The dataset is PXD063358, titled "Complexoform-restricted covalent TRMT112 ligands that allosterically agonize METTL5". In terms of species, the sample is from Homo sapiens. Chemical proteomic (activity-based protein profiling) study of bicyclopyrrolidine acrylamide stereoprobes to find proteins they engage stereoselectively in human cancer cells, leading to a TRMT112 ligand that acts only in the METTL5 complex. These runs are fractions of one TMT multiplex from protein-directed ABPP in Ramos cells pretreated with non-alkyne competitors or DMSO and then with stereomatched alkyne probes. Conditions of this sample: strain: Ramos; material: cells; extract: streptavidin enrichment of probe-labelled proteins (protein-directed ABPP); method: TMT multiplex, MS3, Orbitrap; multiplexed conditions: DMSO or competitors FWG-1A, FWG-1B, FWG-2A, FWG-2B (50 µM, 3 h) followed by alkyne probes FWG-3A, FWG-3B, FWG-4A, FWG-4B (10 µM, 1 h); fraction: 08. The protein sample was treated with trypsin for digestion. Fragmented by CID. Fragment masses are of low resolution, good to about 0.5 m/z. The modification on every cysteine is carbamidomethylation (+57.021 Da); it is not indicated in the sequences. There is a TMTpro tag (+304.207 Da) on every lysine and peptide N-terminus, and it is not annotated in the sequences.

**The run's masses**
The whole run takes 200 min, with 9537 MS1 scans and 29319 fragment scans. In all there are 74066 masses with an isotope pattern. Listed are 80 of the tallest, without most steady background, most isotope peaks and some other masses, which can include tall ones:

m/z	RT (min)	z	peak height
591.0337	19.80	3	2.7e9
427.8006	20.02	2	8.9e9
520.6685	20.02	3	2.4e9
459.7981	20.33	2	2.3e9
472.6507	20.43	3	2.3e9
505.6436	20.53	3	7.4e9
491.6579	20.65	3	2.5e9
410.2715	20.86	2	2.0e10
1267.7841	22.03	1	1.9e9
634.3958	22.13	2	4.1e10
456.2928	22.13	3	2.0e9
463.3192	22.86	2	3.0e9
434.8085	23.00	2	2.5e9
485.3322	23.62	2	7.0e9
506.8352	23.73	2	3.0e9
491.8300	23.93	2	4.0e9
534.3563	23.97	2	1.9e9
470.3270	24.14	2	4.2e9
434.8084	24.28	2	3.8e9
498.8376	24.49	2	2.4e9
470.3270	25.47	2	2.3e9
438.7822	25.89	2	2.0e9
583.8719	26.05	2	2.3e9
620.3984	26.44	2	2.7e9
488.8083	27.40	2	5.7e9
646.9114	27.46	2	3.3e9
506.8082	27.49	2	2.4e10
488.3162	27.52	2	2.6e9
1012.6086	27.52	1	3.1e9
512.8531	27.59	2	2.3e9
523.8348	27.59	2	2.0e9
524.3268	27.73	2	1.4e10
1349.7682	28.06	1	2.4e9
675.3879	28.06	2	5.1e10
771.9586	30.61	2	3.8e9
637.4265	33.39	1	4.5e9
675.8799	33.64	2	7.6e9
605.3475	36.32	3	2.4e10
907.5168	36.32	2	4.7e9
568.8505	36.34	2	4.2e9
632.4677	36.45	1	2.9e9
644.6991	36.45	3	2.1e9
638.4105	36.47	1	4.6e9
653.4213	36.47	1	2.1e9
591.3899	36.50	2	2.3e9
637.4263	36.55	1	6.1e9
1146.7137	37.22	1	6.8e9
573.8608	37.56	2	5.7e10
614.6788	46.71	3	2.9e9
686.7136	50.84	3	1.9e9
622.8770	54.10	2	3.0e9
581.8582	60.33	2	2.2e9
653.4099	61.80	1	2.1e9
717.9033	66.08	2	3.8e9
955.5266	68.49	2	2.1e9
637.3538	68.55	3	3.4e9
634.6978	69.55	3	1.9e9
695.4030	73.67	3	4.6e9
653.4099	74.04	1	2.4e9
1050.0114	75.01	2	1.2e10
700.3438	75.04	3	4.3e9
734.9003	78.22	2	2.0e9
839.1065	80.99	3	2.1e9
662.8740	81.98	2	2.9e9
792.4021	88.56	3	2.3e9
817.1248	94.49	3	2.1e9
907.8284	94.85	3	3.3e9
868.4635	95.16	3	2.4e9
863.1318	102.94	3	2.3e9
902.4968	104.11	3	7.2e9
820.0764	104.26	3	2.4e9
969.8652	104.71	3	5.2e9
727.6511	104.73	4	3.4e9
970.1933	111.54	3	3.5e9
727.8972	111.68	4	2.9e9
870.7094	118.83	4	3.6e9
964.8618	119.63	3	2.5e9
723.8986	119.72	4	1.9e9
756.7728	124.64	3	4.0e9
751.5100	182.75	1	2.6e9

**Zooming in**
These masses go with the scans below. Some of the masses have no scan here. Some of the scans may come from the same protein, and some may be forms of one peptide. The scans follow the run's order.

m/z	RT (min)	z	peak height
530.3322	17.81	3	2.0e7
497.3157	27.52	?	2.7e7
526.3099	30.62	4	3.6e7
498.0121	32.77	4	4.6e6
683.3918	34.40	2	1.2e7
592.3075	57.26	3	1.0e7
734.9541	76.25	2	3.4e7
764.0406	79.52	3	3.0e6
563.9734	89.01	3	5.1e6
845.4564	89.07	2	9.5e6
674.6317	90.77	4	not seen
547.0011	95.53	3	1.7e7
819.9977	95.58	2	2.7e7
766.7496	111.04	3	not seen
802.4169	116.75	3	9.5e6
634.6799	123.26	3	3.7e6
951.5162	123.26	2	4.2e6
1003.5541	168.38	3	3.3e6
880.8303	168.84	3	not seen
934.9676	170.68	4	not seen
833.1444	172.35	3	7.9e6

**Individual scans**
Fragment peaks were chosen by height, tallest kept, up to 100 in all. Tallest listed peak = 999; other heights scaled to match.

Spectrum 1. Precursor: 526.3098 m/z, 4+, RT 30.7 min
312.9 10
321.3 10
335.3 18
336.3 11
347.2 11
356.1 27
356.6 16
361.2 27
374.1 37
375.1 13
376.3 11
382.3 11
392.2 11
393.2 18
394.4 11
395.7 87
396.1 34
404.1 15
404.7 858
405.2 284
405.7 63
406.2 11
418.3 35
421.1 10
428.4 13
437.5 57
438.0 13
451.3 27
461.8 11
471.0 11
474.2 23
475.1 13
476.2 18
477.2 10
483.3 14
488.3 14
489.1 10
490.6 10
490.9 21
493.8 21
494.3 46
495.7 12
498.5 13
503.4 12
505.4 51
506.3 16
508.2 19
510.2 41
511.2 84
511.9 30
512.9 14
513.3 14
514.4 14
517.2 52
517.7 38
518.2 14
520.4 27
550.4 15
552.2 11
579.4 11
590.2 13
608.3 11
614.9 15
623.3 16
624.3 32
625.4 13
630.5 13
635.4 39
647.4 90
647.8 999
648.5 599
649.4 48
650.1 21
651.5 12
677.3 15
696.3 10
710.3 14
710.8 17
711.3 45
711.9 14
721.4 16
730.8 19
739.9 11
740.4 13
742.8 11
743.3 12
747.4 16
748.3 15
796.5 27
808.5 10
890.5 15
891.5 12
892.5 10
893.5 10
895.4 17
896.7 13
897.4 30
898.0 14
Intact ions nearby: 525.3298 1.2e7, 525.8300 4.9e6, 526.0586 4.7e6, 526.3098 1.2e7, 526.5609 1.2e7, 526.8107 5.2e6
Labelled peaks: y3 (374.1), y4 (511.2), y5 (624.3), y6 (711.3), y7++ (404.7), b6++ (647.8), b9++ (796.5), y7-H2O++ (395.7), y3 M+1 (375.1), y5 M+1 (625.4)
Sequence: SILEKDPSIHQAR
P(correct): 0.99
Also possible: n/a
Source protein: Tetratricopeptide repeat protein 1 (TTC1, Q99614)

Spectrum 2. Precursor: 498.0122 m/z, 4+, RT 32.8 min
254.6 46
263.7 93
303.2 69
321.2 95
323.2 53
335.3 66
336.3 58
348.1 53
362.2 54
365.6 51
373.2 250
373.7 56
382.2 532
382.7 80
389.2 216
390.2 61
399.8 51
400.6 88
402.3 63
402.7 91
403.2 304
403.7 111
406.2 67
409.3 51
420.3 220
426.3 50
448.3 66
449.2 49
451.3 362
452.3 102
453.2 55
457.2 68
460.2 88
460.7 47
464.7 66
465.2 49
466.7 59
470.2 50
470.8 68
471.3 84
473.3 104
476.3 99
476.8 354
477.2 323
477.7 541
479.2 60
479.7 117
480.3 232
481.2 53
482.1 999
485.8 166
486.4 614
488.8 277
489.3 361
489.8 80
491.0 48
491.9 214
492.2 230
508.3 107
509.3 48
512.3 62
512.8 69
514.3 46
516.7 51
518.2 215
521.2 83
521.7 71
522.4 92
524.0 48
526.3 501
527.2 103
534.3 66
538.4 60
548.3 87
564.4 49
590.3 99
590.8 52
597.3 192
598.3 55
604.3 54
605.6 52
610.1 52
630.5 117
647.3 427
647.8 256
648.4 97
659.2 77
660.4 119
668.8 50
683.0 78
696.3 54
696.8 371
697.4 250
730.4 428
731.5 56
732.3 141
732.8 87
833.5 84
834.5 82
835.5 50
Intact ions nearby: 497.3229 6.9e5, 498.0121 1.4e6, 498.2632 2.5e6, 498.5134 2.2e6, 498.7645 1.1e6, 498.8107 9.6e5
Labelled peaks: y3 (389.2), y4 (526.3), y5 (597.3), y6 (696.3), y10+++ (403.2), b1 (420.3), b2 (548.3), b5++ (460.2), b7++ (590.3), b8++ (647.3), b9++ (696.8), b10++ (732.3), y3 M+1 (390.2), y4 M+1 (527.2), y5 M+1 (598.3)
Sequence: DQM[+15.9949]SHLFNVAHTLR
P(correct): 0.99
Also possible: n/a
Source protein: Multifunctional protein CAD (CAD, P27708)

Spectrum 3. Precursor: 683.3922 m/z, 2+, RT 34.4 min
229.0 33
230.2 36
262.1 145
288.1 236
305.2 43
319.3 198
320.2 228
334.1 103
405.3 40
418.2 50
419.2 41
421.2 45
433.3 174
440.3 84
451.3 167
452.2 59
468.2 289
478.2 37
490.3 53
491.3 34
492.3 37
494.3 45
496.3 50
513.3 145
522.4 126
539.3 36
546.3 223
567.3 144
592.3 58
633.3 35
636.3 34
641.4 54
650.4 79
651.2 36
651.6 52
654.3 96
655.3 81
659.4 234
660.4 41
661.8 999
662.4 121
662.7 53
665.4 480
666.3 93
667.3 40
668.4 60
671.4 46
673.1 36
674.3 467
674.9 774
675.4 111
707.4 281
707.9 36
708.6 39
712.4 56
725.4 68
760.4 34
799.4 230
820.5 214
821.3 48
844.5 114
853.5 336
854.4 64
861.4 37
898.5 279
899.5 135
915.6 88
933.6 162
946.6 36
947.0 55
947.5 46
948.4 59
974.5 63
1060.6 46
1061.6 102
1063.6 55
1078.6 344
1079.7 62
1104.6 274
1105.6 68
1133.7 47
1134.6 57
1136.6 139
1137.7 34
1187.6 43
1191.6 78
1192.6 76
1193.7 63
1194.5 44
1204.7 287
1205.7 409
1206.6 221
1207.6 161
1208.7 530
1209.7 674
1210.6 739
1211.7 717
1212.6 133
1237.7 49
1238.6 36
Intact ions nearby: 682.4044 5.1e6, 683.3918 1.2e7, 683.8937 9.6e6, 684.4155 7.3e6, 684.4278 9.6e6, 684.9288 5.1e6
Labelled peaks: y5 (513.3), y6 (641.4), y7 (712.4), y8 (799.4), y9 (898.5), b1 (468.2), b2 (567.3), b3 (654.3), b4 (725.4), b5 (853.5), b7 (1063.6), b8 (1134.6), b9 (1191.6), y5-NH3 (496.3), b3-H2O (636.3), b4-H2O (707.4), b6-NH3 (933.6), a1 (440.3), a2 (539.3), parent-H2O++ (674.3), b5 M+1 (854.4), y9 M+1 (899.5)
Sequence: YVSAQPLAGR
P(correct): 0.99
Also possible: n/a
Source protein: Gamma-tubulin complex component 2 (TUBGCP2, Q9BSJ2)

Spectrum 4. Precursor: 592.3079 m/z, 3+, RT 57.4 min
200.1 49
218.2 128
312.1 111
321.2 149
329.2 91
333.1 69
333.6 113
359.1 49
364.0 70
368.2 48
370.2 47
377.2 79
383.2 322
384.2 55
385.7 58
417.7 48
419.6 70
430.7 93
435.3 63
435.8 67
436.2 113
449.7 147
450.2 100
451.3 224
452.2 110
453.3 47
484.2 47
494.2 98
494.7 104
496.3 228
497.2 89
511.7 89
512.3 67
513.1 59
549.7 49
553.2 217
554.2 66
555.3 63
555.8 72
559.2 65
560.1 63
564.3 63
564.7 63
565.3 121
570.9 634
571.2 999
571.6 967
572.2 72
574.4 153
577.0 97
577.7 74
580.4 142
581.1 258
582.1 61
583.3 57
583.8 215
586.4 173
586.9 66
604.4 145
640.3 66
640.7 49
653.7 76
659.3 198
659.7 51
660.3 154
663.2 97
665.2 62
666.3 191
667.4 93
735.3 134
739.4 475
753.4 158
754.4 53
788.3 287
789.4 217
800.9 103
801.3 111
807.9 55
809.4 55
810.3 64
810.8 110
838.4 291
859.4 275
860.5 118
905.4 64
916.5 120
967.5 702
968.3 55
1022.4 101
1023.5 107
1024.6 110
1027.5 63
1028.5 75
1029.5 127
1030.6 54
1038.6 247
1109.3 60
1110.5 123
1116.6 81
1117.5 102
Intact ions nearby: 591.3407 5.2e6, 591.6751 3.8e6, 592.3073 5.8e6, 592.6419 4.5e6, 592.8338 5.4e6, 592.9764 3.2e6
Labelled peaks: y2 (312.1), y3 (383.2), y4 (496.3), y5 (659.3), y6 (788.3), y7 (859.4), y7++ (430.7), y8 (1022.4), y8++ (511.7), b2 (553.2), b3 (666.3), b4 (753.4), b5 (916.5), b6++ (494.7), b7 (1116.6), b8++ (640.3), b11++ (801.3), parent-H2O+++ (586.4), y3 M+1 (384.2), y4 M+1 (497.2), b2 M+1 (554.2), b3 M+1 (667.4), b4 M+1 (754.4), y7 M+1 (860.5)
Sequence: M[+15.9949]TLSYAEYLAHR
P(correct): 0.99
Also possible: n/a
Source protein: Nuclear protein AMMECR1 (AMMECR1, Q9Y4X0)

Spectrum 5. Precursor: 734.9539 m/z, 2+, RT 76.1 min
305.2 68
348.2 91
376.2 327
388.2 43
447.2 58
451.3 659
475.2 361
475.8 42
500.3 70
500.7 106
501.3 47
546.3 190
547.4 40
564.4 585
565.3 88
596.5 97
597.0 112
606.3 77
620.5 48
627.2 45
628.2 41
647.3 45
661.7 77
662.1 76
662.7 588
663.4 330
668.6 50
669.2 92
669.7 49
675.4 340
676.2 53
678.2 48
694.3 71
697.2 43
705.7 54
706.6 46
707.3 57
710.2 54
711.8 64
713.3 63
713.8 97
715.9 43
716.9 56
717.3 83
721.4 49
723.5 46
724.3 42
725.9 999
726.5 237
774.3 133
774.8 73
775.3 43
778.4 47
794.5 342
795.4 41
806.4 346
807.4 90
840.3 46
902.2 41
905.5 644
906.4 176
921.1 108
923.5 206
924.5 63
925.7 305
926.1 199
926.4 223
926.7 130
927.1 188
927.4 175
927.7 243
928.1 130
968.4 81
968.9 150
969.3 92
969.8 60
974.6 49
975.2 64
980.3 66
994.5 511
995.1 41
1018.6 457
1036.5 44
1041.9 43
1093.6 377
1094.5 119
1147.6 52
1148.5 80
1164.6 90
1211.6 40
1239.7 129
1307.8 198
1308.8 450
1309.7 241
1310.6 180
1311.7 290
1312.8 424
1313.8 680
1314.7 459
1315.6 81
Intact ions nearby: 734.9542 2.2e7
Labelled peaks: y1 (451.3), y2 (564.4), y3 (663.4), y4 (794.5), y5 (923.5), y6 (994.5), y7 (1093.6), b1 (376.2), b2 (475.2), b3 (546.3), b4 (675.4), b5 (806.4), b6 (905.5), b7 (1018.6), a1 (348.2), a2 (447.2), a4 (647.3), a5 (778.4), parent-H2O++ (725.9), y2 M+1 (565.3), b4 M+1 (676.2), y4 M+1 (795.4), b5 M+1 (807.4), b6 M+1 (906.4), y5 M+1 (924.5), y7 M+1 (1094.5)
Sequence: AVAEMVLK
P(correct): 0.99
Also possible: n/a
Source protein: FAD-dependent oxidoreductase domain-containing protein 1 (FOXRED1, Q96CU9)

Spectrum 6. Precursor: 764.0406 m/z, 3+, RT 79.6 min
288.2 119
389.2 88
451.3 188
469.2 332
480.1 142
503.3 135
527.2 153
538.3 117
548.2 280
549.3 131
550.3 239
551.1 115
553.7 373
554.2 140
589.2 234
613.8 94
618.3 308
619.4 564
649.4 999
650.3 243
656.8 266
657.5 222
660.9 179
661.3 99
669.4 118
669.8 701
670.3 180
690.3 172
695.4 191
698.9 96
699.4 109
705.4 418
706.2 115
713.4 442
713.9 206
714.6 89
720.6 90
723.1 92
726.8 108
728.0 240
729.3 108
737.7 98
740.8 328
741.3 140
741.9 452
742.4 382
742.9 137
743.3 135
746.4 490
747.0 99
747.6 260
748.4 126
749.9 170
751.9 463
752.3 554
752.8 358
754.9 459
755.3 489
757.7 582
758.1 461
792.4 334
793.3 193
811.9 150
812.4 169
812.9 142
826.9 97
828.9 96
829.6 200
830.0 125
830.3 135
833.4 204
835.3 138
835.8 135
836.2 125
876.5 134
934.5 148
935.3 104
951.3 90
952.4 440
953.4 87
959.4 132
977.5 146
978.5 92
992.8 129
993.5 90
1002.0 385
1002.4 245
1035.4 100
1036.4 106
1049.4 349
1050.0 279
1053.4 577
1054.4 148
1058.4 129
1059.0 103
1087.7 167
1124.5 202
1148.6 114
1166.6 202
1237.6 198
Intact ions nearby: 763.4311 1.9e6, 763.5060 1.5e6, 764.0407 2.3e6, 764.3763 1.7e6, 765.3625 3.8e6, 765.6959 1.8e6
Labelled peaks: y2 (288.2), y3 (389.2), y4 (503.3), y5 (618.3), y6 (705.4), y7 (792.4), y8 (952.4), y9 (1053.4), y9++ (527.2), y10 (1166.6), y11++ (657.5), y13++ (729.3), b3 (649.4), b4 (746.4), b5 (833.4), b7 (977.5), b8 (1124.5), b9 (1237.6), b9++ (619.4), b10++ (669.8), b11++ (749.9), b16++ (1002.0), b17++ (1058.4), b11-H2O++ (740.8), b17-H2O++ (1049.4), parent-H2O+++ (758.1), b3 M+1 (650.3), y6 M+1 (706.2), y8 M+1 (953.4), b7 M+1 (978.5), y9 M+1 (1054.4)
Sequence: ACLPSGSFLTCSSDNTIR
P(correct): 0.99
Also possible: n/a
Source protein: WD repeat-containing protein 62 (WDR62, O43379)

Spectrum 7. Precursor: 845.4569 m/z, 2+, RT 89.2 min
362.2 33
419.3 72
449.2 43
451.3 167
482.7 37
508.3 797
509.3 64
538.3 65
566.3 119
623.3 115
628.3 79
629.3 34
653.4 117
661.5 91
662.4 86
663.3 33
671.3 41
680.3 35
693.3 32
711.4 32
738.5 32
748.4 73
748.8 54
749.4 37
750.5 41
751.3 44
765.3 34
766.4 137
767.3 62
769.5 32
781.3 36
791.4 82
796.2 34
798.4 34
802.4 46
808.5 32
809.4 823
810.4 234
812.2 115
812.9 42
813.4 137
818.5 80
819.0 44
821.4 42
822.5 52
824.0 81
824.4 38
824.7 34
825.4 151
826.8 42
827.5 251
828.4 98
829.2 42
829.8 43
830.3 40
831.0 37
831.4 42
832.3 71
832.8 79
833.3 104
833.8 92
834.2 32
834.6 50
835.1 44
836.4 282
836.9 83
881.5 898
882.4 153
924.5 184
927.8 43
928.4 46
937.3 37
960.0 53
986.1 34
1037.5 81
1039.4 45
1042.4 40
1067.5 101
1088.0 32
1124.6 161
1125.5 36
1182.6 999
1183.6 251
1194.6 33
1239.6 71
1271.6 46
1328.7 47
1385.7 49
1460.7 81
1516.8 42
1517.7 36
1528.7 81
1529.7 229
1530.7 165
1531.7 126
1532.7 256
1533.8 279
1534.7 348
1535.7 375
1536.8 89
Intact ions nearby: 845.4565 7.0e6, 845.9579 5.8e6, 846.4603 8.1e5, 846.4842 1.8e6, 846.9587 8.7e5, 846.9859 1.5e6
Labelled peaks: y1 (451.3), y2 (508.3), y3 (623.3), y4 (809.4), y5 (924.5), y6 (1037.5), y7 (1124.6), y8 (1271.6), y9 (1328.7), b1 (362.2), b2 (419.3), b3 (566.3), b4 (653.4), b5 (766.4), b6 (881.5), b7 (1067.5), b8 (1182.6), b9 (1239.6), y4-H2O (791.4), b5-H2O (748.4), a3 (538.3), parent-H2O++ (836.4), y2 M+1 (509.3), b5 M+1 (767.3), y4 M+1 (810.4), b6 M+1 (882.4), y7 M+1 (1125.5), b8 M+1 (1183.6)
Sequence: GGFSLDWDGK
P(correct): 0.99
Also possible: n/a
Source protein: FAD-dependent oxidoreductase domain-containing protein 1 (FOXRED1, Q96CU9)

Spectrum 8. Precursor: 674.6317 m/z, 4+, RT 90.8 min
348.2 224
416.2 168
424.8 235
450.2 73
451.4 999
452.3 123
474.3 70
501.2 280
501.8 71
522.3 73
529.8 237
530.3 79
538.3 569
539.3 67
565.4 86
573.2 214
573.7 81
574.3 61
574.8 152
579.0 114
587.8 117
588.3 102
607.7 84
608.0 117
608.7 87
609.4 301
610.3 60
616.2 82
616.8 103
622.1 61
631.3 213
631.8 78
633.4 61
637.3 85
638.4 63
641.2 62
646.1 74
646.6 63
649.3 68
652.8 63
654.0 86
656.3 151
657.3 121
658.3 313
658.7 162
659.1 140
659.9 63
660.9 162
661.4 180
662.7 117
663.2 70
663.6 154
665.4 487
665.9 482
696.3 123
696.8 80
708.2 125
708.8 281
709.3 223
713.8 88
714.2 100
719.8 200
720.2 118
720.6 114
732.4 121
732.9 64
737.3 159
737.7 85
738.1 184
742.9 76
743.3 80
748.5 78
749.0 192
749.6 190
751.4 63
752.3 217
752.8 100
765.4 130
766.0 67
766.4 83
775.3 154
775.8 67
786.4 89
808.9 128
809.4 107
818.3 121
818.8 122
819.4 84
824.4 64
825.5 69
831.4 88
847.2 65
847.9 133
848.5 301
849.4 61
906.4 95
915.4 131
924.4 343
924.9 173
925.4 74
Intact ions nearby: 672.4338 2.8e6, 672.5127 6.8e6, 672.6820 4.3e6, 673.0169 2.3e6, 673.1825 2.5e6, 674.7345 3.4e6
Labelled peaks: y1 (451.4), y2 (538.3), y3 (609.4), y5 (751.4), y6 (848.5), y15++ (847.9), b17++ (924.4), b12-H2O++ (658.3), a1 (348.2), y12++ or a5 (732.4), y1 M+1 (452.3), y2 M+1 (539.3), y3 M+1 (610.3), y6 M+1 (849.4)
Sequence: AELAAAAVGSSTTSINVPAAASK
P(correct): 0.99
Also possible: n/a
Source protein: Gamma-tubulin complex component 2 (TUBGCP2, Q9BSJ2)

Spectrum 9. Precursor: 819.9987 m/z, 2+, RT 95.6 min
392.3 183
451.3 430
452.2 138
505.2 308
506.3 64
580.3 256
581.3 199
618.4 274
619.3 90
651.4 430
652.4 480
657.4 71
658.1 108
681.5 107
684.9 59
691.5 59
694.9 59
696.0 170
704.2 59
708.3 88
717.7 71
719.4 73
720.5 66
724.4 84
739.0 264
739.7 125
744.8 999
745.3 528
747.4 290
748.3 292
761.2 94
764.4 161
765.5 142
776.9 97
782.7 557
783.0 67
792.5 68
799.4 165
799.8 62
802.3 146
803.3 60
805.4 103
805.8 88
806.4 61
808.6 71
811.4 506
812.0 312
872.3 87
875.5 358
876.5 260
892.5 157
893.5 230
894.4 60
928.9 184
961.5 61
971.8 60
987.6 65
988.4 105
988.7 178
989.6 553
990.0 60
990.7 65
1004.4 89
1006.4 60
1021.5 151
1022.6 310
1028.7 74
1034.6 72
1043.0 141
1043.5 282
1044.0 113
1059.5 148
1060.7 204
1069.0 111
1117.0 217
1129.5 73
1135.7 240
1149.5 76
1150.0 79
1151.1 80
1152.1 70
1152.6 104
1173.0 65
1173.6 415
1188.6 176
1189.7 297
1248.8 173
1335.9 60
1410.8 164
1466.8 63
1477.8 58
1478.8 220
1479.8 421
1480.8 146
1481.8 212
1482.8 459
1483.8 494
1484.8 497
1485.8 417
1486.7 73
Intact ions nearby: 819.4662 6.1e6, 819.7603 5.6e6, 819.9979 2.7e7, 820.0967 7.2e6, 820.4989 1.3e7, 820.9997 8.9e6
Labelled peaks: y1 (451.3), y2 (580.3), y3 (651.4), y4 (764.4), y5 (892.5), y6 (1021.5), b1 (392.3), b2 (505.2), b3 (618.4), b4 (747.4), b5 (875.5), b6 (988.7), b7 (1059.5), b8 (1188.6), a4 (719.4), parent-H2O++ (811.4), parent-NH3++ (812.0), y1 M+1 (452.2), b2 M+1 (506.3), b3 M+1 (619.3)
Sequence: SILEQLAEK
P(correct): 0.99
Also possible: n/a
Source protein: Multifunctional protein CAD (CAD, P27708)

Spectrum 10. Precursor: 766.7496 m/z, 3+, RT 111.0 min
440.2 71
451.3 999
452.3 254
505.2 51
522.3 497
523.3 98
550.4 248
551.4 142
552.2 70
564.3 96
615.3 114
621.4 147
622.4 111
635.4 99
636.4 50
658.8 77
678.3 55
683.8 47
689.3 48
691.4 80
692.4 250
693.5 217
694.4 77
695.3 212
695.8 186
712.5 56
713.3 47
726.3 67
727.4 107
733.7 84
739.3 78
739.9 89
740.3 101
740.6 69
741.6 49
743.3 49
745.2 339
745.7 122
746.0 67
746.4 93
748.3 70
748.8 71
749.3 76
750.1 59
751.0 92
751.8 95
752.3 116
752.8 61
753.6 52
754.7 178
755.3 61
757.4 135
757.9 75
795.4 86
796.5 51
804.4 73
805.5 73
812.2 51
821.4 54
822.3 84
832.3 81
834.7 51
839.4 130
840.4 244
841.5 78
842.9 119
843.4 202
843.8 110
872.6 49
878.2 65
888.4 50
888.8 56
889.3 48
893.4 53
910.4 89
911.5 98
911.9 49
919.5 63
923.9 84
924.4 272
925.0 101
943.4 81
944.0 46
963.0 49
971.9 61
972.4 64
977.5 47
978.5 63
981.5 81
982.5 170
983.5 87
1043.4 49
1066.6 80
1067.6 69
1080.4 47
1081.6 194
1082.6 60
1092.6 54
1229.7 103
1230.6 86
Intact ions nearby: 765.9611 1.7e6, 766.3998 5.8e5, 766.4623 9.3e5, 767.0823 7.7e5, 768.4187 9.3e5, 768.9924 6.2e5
Labelled peaks: y1 (451.3), y2 (522.3), y3 (635.4), y4 (795.4), y5 (924.4), y6 (981.5), b4 (691.4), b5 (804.4), b6 (919.5), b7 (1066.6), b8 (1229.7), b8++ (615.3), b11++ (751.8), b14++ (923.9), a3 (564.3), y1 M+1 (452.3), y2 M+1 (523.3), y3 M+1 (636.4), y4 M+1 (796.5), b7 M+1 (1067.6), b8 M+1 (1230.6)
Sequence: SISVIDFYSGECIAK selected as M+1
P(correct): 0.99
Also possible: n/a
Source protein: WD repeat-containing protein 62 (WDR62, O43379)

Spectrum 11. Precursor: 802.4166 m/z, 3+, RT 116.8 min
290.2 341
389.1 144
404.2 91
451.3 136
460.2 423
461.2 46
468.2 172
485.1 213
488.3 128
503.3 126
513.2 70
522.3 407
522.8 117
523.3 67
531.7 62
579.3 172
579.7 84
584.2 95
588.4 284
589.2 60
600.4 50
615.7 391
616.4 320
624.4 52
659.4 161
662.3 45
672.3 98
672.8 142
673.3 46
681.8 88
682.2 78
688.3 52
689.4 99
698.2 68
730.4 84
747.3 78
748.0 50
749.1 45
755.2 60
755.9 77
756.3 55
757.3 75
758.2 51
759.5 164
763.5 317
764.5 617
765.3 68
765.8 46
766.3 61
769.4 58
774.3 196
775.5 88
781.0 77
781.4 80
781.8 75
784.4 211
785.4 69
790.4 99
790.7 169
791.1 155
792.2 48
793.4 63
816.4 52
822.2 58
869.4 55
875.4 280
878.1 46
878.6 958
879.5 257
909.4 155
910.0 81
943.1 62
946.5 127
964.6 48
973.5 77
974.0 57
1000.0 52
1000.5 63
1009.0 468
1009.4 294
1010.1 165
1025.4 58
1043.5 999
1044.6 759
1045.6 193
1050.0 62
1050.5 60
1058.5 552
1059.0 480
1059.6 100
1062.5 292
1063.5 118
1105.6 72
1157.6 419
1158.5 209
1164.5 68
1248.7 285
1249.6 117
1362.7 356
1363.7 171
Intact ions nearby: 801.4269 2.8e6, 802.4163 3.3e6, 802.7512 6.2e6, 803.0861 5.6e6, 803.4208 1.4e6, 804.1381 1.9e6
Labelled peaks: y2 (290.2), y3 (389.1), y4 (460.2), y5 (588.4), y6 (659.4), y7 (774.3), y8 (875.4), y9 (946.5), y10 (1043.5), y10++ (522.3), y11 (1157.6), y11++ (579.3), y12++ (672.3), y14++ (764.5), b1 (404.2), b2 (503.3), b3 (616.4), b4 (763.5), b5 (878.6), b7 (1062.5), b8 (1248.7), b9 (1362.7), b9++ (681.8), b10++ (730.4), b12++ (816.4), b14++ (909.4), b15++ (973.5), b16++ (1009.0), b17++ (1058.5), b15-H2O++ (964.6), b16-H2O++ (1000.0), y4 M+1 (461.2), y5 M+1 (589.2), y7 M+1 (775.5), b5 M+1 (879.5), y10 M+1 (1044.6), b7 M+1 (1063.5), y11 M+1 (1158.5), b8 M+1 (1249.6), b9 M+1 (1363.7)
Sequence: VVIFDPSWNPATDAQAVDR
P(correct): 0.99
Also possible: n/a
Source protein: DNA excision repair protein ERCC-6-like (ERCC6L, Q2NKX8)

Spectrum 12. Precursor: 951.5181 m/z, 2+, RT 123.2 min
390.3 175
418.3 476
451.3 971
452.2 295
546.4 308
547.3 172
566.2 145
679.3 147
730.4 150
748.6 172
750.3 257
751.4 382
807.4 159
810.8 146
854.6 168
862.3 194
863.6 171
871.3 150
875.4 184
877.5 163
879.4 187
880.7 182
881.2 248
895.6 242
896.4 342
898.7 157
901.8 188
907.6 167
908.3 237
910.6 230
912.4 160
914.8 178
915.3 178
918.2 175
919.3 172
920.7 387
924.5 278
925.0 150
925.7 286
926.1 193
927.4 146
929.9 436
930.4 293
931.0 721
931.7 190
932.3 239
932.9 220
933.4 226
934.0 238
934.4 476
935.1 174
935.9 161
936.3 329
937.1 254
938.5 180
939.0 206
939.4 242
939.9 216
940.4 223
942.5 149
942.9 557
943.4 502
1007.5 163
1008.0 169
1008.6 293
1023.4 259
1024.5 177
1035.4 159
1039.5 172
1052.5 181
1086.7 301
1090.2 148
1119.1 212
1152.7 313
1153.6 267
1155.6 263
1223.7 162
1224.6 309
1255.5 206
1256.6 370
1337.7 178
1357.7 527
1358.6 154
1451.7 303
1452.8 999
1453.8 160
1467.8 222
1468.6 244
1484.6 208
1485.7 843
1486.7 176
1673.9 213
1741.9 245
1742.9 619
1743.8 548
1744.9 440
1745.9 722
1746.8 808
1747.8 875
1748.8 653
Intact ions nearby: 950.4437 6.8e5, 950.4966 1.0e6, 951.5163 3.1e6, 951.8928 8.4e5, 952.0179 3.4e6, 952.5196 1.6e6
Labelled peaks: y3 (451.3), y4 (566.2), y5 (679.3), y6 (750.3), y7 (879.4), y8 (1007.5), y10 (1255.5), y12 (1484.6), b1 (418.3), b2 (546.4), b4 (748.6), b5 (895.6), b7 (1152.7), b8 (1223.7), b10 (1451.7), b4-H2O (730.4), b5-H2O (877.5), a1 (390.3), parent-H2O++ (942.9), parent-NH3++ (943.4), y3 M+1 (452.2), b7 M+1 (1153.6)
Sequence: LQTTFQEALDLYR
P(correct): 0.99
Also possible: n/a
Source protein: WD repeat-containing protein 62 (WDR62, O43379)

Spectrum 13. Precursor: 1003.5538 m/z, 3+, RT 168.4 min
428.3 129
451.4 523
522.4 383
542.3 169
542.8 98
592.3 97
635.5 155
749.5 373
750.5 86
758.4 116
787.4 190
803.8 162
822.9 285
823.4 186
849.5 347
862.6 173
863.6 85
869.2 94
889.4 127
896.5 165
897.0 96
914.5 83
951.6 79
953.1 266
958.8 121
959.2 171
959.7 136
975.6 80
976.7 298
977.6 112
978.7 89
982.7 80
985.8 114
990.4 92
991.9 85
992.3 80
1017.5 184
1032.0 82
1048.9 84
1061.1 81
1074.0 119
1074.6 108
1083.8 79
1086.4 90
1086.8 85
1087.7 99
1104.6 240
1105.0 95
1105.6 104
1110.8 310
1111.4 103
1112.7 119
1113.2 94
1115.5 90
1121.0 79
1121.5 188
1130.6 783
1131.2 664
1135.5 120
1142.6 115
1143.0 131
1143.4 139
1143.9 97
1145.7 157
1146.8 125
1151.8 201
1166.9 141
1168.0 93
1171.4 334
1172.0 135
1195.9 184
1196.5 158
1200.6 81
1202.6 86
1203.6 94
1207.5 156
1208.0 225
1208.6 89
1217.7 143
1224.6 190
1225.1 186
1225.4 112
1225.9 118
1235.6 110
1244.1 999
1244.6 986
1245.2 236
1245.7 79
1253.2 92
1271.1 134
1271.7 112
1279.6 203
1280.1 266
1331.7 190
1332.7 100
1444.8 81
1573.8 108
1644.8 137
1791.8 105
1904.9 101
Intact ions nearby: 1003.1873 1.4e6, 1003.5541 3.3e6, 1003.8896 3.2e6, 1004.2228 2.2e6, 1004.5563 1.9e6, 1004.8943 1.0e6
Labelled peaks: y1 (451.4), y2 (522.4), y3 (635.5), y4 (749.5), y5 (862.6), y6 (976.7), y7 (1104.6), y8 (1217.7), b8 (1145.7), b9 (1202.6), b10 (1331.7), b11 (1444.8), b12 (1573.8), b12++ (787.4), b13++ (822.9), b14++ (896.5), b15++ (953.1), b17++ (1074.0), b18++ (1130.6), b20++ (1244.1), y7-NH3 (1087.7), b5-H2O (758.4), b7 or b16++ (1017.5), y4 M+1 (750.5), y5 M+1 (863.6), y6 M+1 (977.6), b8 M+1 (1146.8), b10 M+1 (1332.7)
Sequence: GAIDDLQQGELEAFIQNLNLAK
P(correct): 0.99
Also possible: n/a
Source protein: CCAAT/enhancer-binding protein zeta (CEBPZ, Q03701)

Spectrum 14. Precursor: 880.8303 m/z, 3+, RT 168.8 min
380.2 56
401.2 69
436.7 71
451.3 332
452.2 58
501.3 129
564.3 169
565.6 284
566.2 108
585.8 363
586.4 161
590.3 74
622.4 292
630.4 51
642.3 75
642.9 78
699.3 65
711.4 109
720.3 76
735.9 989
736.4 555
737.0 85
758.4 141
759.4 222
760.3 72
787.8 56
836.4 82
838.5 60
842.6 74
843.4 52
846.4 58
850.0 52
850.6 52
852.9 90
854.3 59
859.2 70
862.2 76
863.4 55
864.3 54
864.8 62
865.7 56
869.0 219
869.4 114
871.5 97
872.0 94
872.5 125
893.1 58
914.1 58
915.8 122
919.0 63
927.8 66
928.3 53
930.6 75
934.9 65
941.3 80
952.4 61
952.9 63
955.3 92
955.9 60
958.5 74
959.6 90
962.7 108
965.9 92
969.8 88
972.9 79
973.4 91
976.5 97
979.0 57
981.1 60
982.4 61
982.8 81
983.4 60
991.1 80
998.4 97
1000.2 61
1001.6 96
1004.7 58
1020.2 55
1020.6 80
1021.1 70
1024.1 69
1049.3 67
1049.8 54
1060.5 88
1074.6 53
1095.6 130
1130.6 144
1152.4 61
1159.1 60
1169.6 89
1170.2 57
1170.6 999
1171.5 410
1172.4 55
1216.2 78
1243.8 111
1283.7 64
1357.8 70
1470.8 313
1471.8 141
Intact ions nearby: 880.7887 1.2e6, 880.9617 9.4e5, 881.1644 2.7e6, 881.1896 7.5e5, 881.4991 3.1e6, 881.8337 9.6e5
Labelled peaks: y1 (451.3), y2 (564.3), y3 (711.4), y4 (871.5), y5 (958.5), y7 (1170.6), y7++ (585.8), y8 (1283.7), y9++ (699.3), b3 (630.4), b4 (759.4), b5 (872.5), b6 (1001.6), b6++ (501.3), b7 (1130.6), b8 (1243.8), b8++ (622.4), b9 (1357.8), b10 (1470.8), b10++ (735.9), b14++ (965.9), b16++ (1095.6), y1 M+1 (452.2), b4 M+1 (760.3), y7 M+1 (1171.5), b10 M+1 (1471.8)
Sequence: LVIELEELNLPDSCFLK
P(correct): 0.99
Also possible: n/a
Source protein: Protein CMSS1 (CMSS1, Q9BQ75)

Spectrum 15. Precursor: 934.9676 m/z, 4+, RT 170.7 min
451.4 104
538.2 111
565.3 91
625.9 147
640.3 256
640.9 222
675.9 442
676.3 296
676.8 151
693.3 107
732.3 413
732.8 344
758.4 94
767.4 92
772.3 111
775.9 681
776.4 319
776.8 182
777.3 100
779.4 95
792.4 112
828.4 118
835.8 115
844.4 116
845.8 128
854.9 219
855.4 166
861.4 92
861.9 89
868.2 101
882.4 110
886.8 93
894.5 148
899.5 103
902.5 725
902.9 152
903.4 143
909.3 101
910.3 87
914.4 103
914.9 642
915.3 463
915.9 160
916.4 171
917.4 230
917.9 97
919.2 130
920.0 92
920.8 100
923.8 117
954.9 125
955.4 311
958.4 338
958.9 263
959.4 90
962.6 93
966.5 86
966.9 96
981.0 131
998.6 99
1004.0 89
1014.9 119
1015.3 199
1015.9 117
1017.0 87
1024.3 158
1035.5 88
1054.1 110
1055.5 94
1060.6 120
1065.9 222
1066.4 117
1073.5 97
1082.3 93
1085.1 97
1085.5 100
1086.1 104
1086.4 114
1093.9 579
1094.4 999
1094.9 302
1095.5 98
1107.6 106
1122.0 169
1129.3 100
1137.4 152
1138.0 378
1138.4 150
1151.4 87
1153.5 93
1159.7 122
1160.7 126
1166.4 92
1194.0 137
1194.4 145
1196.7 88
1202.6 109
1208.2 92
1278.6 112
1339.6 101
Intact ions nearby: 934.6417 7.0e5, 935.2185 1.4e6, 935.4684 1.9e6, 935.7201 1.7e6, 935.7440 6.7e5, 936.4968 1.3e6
Labelled peaks: y6 (779.4), y7 (894.5), y9 (1151.4), y11 (1339.6), y16++ (914.9), y17++ (958.4), y18++ (1014.9), y20++ (1094.4), y21++ (1137.4), y22++ (1194.0), b2 (565.3), b3 (693.3), b4 (792.4), b16++ (955.4), b6-H2O (962.6)
Sequence: LFQVSTLDAALSGTLSGVEGFTSQEDQEM[+15.9949]LSR
P(correct): 0.99
Also possible: n/a
Source protein: DNA replication licensing factor MCM5 (MCM5, P33992)

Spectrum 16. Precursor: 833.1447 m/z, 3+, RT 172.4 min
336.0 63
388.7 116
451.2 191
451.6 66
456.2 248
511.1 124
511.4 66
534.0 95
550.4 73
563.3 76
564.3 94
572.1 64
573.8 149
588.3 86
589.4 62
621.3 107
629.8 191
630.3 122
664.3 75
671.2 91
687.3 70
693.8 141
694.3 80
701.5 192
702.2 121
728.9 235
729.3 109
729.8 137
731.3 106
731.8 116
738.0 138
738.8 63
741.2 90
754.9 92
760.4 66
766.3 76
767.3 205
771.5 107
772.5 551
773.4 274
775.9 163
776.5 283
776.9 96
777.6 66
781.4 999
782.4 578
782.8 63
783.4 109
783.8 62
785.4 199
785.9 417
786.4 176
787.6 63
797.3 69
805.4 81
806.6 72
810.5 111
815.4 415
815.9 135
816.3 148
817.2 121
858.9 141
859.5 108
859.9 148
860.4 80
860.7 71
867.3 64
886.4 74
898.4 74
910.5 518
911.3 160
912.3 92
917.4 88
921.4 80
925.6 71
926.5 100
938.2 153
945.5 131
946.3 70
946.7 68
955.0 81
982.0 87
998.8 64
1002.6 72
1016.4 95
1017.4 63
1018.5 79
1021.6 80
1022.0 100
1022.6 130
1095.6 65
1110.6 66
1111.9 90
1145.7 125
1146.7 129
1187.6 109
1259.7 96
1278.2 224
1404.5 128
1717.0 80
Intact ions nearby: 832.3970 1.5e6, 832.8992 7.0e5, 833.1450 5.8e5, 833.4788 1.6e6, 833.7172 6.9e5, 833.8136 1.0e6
Labelled peaks: y4 (456.2), y7 (781.4), y8 (910.5), y10 (1110.6), y14++ (815.4), b3 (588.3), b4 (701.5), b5 (772.5), b8 (1145.7), b10++ (694.3), b11++ (738.0), b13 (1717.0), b13++ (858.9), b16++ (1022.0), b11-H2O++ (728.9), b12-H2O++ (785.9), b5 M+1 (773.4), y7 M+1 (782.4), y8 M+1 (911.3)
Sequence: ALVLAPEFLESLEPDLPALR
P(correct): 0.99
Also possible: n/a
Source protein: Long-chain fatty acid transport protein 3 (SLC27A3, Q5K4L6)

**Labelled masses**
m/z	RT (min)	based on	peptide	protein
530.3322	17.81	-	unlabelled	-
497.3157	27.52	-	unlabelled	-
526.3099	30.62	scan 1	SILEKDPSIHQAR	TTC1
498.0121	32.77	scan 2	DQM[+15.9949]SHLFNVAHTLR	CAD
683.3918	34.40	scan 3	YVSAQPLAGR	TUBGCP2
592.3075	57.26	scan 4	M[+15.9949]TLSYAEYLAHR	AMMECR1
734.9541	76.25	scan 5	AVAEMVLK	FOXRED1
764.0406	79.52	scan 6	ACLPSGSFLTCSSDNTIR	WDR62
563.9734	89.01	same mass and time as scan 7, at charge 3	GGFSLDWDGK	FOXRED1
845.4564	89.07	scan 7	GGFSLDWDGK	FOXRED1
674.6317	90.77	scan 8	AELAAAAVGSSTTSINVPAAASK	TUBGCP2
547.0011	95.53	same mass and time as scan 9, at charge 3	SILEQLAEK	CAD
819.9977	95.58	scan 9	SILEQLAEK	CAD
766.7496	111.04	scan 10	SISVIDFYSGECIAK selected as M+1	WDR62
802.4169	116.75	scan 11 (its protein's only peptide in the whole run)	VVIFDPSWNPATDAQAVDR	ERCC6L (rests on one peptide)
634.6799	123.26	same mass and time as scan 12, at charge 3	LQTTFQEALDLYR	WDR62
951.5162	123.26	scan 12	LQTTFQEALDLYR	WDR62
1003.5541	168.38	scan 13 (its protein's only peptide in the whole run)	GAIDDLQQGELEAFIQNLNLAK	CEBPZ (rests on one peptide)
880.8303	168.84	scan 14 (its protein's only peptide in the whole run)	LVIELEELNLPDSCFLK	CMSS1 (rests on one peptide)
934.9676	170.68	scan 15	LFQVSTLDAALSGTLSGVEGFTSQEDQEM[+15.9949]LSR	MCM5
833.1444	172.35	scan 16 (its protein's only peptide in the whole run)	ALVLAPEFLESLEPDLPALR	SLC27A3 (rests on one peptide)

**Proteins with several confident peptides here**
- Scans 2 and 9: 2 peptides of Multifunctional protein CAD (CAD, P27708). These scans cover residues 1379-1387 and 1935-1948 of its 2225 residues.
- Scans 3 and 8: 2 peptides of Gamma-tubulin complex component 2 (TUBGCP2, Q9BSJ2). These scans cover residues 106-128 and 232-241 of its 902 residues.
- Scans 5 and 7: 2 peptides of FAD-dependent oxidoreductase domain-containing protein 1 (FOXRED1, Q96CU9). These scans cover residues 24-33 and 451-458 of its 486 residues.
- Scans 6, 10 and 12: 3 peptides of WD repeat-containing protein 62 (WDR62, O43379). These scans cover residues 421-438, 696-710 and 1419-1431 of its 1518 residues.